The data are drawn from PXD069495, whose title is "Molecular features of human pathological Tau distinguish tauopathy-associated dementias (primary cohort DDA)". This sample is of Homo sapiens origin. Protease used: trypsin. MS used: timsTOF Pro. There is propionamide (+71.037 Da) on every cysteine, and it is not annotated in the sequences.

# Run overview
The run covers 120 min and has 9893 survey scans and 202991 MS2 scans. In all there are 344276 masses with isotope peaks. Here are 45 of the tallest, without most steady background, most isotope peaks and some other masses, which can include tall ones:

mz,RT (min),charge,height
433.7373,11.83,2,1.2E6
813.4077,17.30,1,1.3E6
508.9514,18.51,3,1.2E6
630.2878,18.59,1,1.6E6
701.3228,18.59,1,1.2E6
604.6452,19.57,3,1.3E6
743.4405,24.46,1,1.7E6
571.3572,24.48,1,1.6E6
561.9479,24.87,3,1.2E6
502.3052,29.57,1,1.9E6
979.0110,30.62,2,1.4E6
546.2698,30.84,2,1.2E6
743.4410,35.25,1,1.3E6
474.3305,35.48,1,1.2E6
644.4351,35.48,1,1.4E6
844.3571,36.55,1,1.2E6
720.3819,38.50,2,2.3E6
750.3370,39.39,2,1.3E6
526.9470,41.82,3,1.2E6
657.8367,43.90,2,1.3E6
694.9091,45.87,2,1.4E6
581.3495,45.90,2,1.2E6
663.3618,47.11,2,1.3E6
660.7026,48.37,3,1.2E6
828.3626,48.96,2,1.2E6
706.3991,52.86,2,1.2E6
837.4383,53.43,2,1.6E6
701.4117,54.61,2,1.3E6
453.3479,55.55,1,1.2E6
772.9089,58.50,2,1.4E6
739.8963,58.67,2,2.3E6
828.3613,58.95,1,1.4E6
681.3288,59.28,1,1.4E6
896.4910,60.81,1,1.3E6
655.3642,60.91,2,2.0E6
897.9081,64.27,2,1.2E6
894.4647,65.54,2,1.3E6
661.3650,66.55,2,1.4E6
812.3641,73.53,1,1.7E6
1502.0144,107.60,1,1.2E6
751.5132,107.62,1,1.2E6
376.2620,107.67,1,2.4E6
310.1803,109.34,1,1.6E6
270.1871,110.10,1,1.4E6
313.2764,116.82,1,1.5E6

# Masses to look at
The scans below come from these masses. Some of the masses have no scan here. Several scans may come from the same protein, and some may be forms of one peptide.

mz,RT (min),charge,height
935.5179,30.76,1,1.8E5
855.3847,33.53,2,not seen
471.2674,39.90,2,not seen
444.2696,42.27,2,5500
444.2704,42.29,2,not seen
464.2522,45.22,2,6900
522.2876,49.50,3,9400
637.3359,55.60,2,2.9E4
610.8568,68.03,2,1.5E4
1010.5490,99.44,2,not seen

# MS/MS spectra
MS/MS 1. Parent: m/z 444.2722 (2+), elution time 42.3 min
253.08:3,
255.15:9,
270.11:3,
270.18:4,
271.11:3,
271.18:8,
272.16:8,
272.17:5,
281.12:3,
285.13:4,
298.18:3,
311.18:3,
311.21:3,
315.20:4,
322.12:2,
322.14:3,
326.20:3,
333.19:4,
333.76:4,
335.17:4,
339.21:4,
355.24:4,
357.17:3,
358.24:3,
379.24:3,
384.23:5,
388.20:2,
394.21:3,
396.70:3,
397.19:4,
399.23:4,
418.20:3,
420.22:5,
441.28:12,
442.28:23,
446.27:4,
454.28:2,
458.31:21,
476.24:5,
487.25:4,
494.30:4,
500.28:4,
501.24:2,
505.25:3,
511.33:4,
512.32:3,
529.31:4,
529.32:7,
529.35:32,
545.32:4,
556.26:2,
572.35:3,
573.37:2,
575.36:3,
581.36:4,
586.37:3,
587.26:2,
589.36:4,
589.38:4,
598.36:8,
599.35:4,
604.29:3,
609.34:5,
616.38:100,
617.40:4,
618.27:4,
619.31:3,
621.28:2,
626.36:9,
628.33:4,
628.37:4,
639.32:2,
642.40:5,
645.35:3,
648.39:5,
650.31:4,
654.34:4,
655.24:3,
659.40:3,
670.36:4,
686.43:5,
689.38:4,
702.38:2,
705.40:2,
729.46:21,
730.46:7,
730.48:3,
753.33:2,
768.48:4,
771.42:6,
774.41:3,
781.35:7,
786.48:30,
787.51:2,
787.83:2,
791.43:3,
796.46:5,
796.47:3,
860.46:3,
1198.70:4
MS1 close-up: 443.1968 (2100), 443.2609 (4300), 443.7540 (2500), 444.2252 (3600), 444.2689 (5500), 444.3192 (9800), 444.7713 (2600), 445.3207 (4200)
Identified fragments:
458.31	y4
529.35	y5
616.38	y6
729.46	y7
786.48	y8
272.16	b3
487.25	b6
271.18	y2-NH3
441.28	y4-NH3
512.32	y5-NH3
598.36	y6-H2O
599.35	y6-NH3
768.48	y8-H2O
Potential peptides:
* TGLSAGLLR (confidence 0.99)
Source protein: Mitochondrial 2-oxoglutarate/malate carrier protein (SLC25A11, Q02978)

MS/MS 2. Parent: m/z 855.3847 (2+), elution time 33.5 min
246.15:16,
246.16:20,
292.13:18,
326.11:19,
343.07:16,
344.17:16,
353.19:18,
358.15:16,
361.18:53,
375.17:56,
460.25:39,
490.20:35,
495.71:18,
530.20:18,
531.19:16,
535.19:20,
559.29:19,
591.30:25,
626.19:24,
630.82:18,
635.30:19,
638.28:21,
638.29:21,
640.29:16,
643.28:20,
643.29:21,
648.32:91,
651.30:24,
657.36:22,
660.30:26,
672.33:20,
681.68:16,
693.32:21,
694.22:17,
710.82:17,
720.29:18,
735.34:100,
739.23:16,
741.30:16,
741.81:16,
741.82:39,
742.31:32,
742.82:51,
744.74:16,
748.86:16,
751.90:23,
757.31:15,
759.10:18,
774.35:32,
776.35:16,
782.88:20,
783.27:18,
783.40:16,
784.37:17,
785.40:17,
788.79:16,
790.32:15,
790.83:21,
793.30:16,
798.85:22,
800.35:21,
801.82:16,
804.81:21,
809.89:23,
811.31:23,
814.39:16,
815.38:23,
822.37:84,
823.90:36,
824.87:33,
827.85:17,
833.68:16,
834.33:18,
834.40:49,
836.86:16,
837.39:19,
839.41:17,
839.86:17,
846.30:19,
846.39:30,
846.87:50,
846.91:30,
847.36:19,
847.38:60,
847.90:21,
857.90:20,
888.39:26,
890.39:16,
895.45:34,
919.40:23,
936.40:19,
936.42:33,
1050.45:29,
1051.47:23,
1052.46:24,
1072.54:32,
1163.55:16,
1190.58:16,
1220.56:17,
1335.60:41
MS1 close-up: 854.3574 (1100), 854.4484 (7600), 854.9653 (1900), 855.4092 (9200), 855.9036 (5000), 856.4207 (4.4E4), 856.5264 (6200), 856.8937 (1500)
Identified fragments:
246.16	y2
361.18	y3
460.25	y4
591.30	y5
648.32	y6
735.34	y7
822.37	y8
936.42	y9
1050.45	y10
1163.55	y11
1220.56	y12
1335.60	y13
741.82	y14²⁺
798.85	y15²⁺
375.17	b3
490.20	b4
660.30	b6
774.35	b7
888.39	b8
919.40	y9-NH3
790.32	y15-NH3²⁺
358.15	b3-NH3
530.20	b5-NH3
643.28	b6-NH3
757.31	b7-NH3
846.39	precursor-H2O²⁺
846.87	precursor-NH3²⁺
790.83	y15-NH3²⁺+i
847.38	precursor-NH3²⁺+i
Potential peptides:
* INM[Oxidation]N[Deamidated]GINNSSGMVDAR (confidence 0.99)
Source protein: Ubiquitin-conjugating enzyme E2 variant 2 (UBE2V2, Q15819)

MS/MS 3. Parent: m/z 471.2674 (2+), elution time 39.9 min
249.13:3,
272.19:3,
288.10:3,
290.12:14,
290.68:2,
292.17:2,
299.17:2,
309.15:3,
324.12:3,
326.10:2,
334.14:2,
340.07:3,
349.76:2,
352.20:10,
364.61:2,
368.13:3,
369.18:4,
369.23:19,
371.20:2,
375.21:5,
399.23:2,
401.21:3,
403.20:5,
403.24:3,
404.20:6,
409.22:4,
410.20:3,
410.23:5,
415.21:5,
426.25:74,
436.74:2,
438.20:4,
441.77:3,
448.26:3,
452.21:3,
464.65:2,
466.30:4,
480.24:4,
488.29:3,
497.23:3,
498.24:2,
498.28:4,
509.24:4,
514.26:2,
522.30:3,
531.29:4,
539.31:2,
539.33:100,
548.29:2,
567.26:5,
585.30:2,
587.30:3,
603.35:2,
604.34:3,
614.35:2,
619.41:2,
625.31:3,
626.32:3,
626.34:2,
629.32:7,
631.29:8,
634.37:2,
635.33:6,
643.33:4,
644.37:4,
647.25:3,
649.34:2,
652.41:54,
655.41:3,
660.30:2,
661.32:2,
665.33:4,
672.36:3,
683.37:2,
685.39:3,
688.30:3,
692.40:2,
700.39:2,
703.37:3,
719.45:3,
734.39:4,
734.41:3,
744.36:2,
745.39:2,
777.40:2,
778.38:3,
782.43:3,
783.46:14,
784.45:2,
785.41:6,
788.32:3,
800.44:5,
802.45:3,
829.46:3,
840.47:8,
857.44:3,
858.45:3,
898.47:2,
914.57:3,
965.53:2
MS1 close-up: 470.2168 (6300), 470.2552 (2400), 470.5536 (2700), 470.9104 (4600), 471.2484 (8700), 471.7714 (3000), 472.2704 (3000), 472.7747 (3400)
Identified fragments:
369.23	y3
426.25	y4
539.33	y5
652.41	y6
783.46	y7
840.47	y8
290.12	b3
403.20	b4
352.20	y3-NH3
409.22	y4-NH3
522.30	y5-NH3
375.21	a4
Potential peptides:
* TGMIIGPPR (confidence 0.99)
Source protein: Ubiquitin-conjugating enzyme E2 variant 2 (UBE2V2, Q15819) (or a close relative)

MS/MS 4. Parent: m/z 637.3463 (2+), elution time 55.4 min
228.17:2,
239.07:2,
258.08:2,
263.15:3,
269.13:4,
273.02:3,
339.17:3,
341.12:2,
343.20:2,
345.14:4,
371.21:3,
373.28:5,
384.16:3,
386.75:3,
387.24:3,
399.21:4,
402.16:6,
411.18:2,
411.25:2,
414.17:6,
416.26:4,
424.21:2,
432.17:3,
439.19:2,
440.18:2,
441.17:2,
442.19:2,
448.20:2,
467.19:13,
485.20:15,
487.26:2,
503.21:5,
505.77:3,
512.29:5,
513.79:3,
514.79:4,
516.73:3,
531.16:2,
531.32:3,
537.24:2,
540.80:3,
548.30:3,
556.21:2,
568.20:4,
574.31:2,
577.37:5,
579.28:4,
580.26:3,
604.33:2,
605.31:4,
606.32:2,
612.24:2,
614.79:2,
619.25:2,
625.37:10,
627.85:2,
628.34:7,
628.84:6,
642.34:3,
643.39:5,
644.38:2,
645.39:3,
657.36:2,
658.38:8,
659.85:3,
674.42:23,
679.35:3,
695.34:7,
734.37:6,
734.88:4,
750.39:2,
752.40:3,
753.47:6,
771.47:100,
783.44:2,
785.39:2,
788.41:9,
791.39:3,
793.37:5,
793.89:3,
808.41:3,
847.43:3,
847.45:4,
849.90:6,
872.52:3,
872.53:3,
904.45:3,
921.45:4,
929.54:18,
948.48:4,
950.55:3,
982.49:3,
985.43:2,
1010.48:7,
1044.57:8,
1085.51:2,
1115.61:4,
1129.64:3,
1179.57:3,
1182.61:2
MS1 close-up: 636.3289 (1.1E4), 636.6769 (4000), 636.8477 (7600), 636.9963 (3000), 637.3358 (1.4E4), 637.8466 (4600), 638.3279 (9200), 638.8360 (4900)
Identified fragments:
373.28	y3
577.37	y5
674.42	y6
771.47	y7
872.52	y8
929.54	y9
1044.57	y10
1115.61	y11
345.14	b4
402.16	b5
503.21	b6
513.79	y10-H2O²⁺
384.16	b5-H2O
485.20	b6-H2O
628.34	precursor-H2O²⁺
628.84	precursor-NH3²⁺
399.21	int(PPGF)
512.29	int(PPGFL)
625.37	int(PPGFLL)
Potential peptides:
* TGADGTPPGFLLK (confidence 0.99)
Source protein: Mitochondrial 2-oxoglutarate/malate carrier protein (SLC25A11, Q02978)

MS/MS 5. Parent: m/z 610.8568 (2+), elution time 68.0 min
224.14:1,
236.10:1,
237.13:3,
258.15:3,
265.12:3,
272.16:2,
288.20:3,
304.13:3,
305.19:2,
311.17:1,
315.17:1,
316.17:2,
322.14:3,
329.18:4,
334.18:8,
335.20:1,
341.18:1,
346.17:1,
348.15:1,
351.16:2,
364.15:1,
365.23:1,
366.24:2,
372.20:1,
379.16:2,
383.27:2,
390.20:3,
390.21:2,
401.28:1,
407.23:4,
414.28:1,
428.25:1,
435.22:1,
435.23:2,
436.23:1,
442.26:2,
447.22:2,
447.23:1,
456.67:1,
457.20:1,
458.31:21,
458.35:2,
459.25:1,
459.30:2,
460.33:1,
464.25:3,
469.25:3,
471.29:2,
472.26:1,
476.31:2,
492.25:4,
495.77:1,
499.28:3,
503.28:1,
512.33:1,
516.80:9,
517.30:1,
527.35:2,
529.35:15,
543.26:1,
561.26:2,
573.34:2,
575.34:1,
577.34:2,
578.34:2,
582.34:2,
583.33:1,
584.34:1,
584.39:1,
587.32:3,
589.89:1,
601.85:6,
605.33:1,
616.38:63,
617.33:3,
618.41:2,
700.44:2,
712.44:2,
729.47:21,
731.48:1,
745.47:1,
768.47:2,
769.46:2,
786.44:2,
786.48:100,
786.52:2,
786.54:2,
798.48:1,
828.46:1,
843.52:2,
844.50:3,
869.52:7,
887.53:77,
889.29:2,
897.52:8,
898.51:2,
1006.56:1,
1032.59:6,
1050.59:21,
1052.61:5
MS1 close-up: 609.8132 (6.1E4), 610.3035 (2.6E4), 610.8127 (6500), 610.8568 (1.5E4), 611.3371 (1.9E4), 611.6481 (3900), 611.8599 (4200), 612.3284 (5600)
Compared with scan 1, this peptide measures about 333.17 Da heavier. Recurring here: that scan's y4, y5, y6, y7 and y8. Shifted by that mass: that scan's b3 to 605.33 (b6 here).
Identified fragments:
288.20	y2
401.28	y3
458.31	y4
529.35	y5
616.38	y6
729.47	y7
365.23	y7²⁺
786.48	y8
887.53	y9
1050.59	y10
582.34	y11²⁺
334.18	b3
435.22	b4
492.25	b5
605.33	b6
383.27	y3-H2O
512.33	y5-NH3
712.44	y7-NH3
768.47	y8-H2O
769.46	y8-NH3
869.52	y9-H2O
1032.59	y10-H2O
516.80	y10-H2O²⁺
517.30	y10-NH3²⁺
573.34	y11-H2O²⁺
316.17	b3-H2O
587.32	b6-H2O
464.25	a5
601.85	precursor-H2O²⁺
258.15	int(GLS)
265.12	int(YT)
272.16	int(TGL)
304.13	int(YTG-H2O)
322.14	int(YTG)
329.18	int(GLSA)
Potential peptides:
* GIYTGLSAGLLR (confidence 0.99)
Source protein: Mitochondrial 2-oxoglutarate/malate carrier protein (SLC25A11, Q02978)

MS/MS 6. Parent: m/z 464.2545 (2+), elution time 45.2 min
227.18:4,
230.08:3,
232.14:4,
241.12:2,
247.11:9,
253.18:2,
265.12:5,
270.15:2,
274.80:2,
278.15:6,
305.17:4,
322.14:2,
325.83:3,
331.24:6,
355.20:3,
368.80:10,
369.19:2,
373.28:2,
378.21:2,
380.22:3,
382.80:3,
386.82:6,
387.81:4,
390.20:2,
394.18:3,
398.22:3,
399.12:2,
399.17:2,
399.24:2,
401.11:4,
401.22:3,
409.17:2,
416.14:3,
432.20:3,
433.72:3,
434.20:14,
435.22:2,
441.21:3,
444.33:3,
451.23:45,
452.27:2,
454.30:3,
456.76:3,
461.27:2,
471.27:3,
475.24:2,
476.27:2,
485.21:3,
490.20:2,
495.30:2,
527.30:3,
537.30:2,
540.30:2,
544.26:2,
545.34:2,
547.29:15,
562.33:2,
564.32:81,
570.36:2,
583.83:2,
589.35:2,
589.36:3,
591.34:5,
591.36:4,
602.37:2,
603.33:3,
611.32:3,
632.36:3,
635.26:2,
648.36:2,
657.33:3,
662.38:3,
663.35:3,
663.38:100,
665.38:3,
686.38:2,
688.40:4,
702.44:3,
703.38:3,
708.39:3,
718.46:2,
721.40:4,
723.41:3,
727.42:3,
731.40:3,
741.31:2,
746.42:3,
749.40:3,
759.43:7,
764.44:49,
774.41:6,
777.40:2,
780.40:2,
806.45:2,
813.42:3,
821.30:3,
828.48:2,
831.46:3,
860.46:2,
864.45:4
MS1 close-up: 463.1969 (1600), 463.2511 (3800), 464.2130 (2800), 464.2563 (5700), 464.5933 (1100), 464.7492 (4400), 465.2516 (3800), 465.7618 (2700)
Identified fragments:
451.23	y3
564.32	y4
663.38	y5
764.44	y6
265.12	b2
434.20	y3-NH3
547.29	y4-NH3
746.42	y6-H2O
247.11	b2-H2O
Potential peptides:
* YTVLFER (confidence 0.95)
Source protein: Mitochondrial 2-oxoglutarate/malate carrier protein (SLC25A11, Q02978)

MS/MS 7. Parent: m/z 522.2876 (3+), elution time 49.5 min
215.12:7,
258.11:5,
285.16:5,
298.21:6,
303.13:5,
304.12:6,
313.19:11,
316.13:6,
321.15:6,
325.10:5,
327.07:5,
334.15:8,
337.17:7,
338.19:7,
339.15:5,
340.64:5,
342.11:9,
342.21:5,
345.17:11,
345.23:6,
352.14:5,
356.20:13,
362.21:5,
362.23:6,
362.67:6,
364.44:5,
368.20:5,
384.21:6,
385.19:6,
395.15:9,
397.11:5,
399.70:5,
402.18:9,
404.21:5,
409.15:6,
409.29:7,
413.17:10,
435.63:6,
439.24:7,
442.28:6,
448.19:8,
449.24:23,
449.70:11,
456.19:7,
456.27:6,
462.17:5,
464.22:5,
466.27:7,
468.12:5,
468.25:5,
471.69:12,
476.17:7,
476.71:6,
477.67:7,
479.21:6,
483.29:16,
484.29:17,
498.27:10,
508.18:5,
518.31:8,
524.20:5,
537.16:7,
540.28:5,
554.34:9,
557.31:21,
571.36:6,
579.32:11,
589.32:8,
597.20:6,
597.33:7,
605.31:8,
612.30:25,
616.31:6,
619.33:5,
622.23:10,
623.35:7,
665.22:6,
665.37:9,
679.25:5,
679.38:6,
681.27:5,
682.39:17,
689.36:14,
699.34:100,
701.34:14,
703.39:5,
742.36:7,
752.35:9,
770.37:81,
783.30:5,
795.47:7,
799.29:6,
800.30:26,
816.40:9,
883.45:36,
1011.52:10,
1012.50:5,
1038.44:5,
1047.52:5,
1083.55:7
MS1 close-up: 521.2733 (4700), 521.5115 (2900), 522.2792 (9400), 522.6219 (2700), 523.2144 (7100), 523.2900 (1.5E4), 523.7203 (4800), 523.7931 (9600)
Identified fragments:
362.21	y3
449.24	y4
612.30	y5
699.34	y6
770.37	y7
883.45	y8
1011.52	y9
298.21	b3
483.29	b5
554.34	b6
682.39	b7
795.47	b8
345.17	y3-NH3
752.35	y7-H2O
466.27	b5-NH3
665.37	b7-NH3
285.16	int(VNA)
303.13	int(SQS)
313.19	int(VVN)
Potential peptides:
* VVVNAAQLASYSQSK (confidence 0.99)
Source protein: Mitochondrial 2-oxoglutarate/malate carrier protein (SLC25A11, Q02978)

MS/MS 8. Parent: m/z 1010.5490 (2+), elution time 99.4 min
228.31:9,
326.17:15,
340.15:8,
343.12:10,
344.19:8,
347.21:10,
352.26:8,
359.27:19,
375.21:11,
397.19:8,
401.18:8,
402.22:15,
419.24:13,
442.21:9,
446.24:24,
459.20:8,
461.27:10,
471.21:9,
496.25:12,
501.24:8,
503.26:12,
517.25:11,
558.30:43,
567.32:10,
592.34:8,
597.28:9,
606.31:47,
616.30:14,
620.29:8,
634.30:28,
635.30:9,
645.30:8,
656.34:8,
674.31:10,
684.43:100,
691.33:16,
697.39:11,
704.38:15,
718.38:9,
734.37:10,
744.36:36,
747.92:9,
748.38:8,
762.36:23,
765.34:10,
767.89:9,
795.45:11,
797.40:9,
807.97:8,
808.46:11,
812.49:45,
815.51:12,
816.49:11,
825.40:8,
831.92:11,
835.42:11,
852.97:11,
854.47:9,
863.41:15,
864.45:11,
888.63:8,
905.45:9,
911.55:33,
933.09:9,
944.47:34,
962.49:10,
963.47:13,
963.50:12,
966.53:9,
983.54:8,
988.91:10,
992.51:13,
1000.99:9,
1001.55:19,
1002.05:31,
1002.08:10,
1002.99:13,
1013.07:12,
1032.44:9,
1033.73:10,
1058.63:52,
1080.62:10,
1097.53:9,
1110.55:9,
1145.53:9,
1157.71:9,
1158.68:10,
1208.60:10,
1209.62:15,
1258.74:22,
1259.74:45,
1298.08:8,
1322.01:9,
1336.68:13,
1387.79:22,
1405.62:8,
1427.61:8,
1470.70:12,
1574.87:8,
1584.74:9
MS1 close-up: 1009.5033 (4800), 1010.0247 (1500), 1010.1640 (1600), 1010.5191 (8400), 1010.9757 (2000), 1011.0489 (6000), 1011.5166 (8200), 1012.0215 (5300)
Identified fragments:
359.27	y3
684.43	y6
812.49	y7
911.55	y8
1058.63	y9
1157.71	y10
1258.74	y11
1574.87	y15
375.21	b4
446.24	b5
503.26	b6
634.30	b7
691.33	b8
762.36	b9
863.41	b10
962.49	b11
1208.60	b13
1336.68	b14
795.45	y7-NH3
616.30	b7-H2O
744.36	b9-H2O
944.47	b11-H2O
347.21	a4
606.31	a7
835.42	a10
1001.55	precursor-H2O²⁺
1002.05	precursor-NH3²⁺
326.17	int(PLD)
963.50	b11+i
Potential peptides:
* FGGLAGMGATVFVQPLDLVK (confidence 0.99)
Source protein: Mitochondrial 2-oxoglutarate/malate carrier protein (SLC25A11, Q02978)

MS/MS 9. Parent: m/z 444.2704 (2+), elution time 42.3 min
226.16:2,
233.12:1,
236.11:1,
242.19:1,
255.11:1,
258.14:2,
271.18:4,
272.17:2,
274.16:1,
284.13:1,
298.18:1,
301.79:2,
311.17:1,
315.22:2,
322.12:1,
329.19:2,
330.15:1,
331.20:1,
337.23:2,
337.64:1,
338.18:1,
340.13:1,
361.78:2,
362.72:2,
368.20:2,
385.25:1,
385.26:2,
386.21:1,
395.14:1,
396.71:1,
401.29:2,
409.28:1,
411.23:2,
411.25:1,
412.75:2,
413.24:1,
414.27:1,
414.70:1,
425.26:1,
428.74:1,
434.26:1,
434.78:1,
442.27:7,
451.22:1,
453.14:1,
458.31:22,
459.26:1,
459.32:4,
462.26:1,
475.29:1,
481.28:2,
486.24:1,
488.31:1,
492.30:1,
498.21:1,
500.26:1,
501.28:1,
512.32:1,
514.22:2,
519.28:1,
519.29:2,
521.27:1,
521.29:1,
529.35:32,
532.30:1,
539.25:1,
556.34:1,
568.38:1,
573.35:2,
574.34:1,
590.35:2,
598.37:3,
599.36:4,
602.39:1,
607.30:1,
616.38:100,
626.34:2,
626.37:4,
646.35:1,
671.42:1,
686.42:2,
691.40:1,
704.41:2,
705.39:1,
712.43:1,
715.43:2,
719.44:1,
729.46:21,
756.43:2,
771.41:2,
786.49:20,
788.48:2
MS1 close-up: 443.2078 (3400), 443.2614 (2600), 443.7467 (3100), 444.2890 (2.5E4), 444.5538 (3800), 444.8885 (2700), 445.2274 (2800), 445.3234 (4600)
Same precursor as scan 1 and at about the same time. Shared peaks include that scan's y4, y5, y6, y7 and y8.
Identified fragments:
401.29	y3
458.31	y4
529.35	y5
616.38	y6
729.46	y7
786.49	y8
271.18	y2-NH3
512.32	y5-NH3
598.37	y6-H2O
258.14	int(GLS)
329.19	int(GLSA)
Potential peptides:
* TGLSAGLLR (confidence 0.99)
Source protein: Mitochondrial 2-oxoglutarate/malate carrier protein (SLC25A11, Q02978)

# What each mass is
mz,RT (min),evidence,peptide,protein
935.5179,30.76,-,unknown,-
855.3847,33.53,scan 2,INM[Oxidation]N[Deamidated]GINNSSGMVDAR,UBE2V2
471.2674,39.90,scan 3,TGMIIGPPR,UBE2V2 (or a close relative)
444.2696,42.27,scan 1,TGLSAGLLR,SLC25A11
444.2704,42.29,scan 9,TGLSAGLLR,SLC25A11
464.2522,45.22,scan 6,YTVLFER,SLC25A11
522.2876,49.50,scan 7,VVVNAAQLASYSQSK,SLC25A11
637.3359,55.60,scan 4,TGADGTPPGFLLK,SLC25A11
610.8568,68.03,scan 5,GIYTGLSAGLLR,SLC25A11
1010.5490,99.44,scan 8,FGGLAGMGATVFVQPLDLVK,SLC25A11

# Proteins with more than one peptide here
- Scans 1, 4, 5, 6, 7, 8 and 9: 6 peptides of Mitochondrial 2-oxoglutarate/malate carrier protein (SLC25A11, Q02978). These scans cover residues 27-46, 79-90, 102-108, 110-122 and 192-206 of its 314 residues.
- Scans 2 and 3: 2 peptides of Ubiquitin-conjugating enzyme E2 variant 2 (UBE2V2, Q15819). These scans cover residues 47-55 and 86-101 of its 145 residues. 1 of the peptides could also come from a close relative.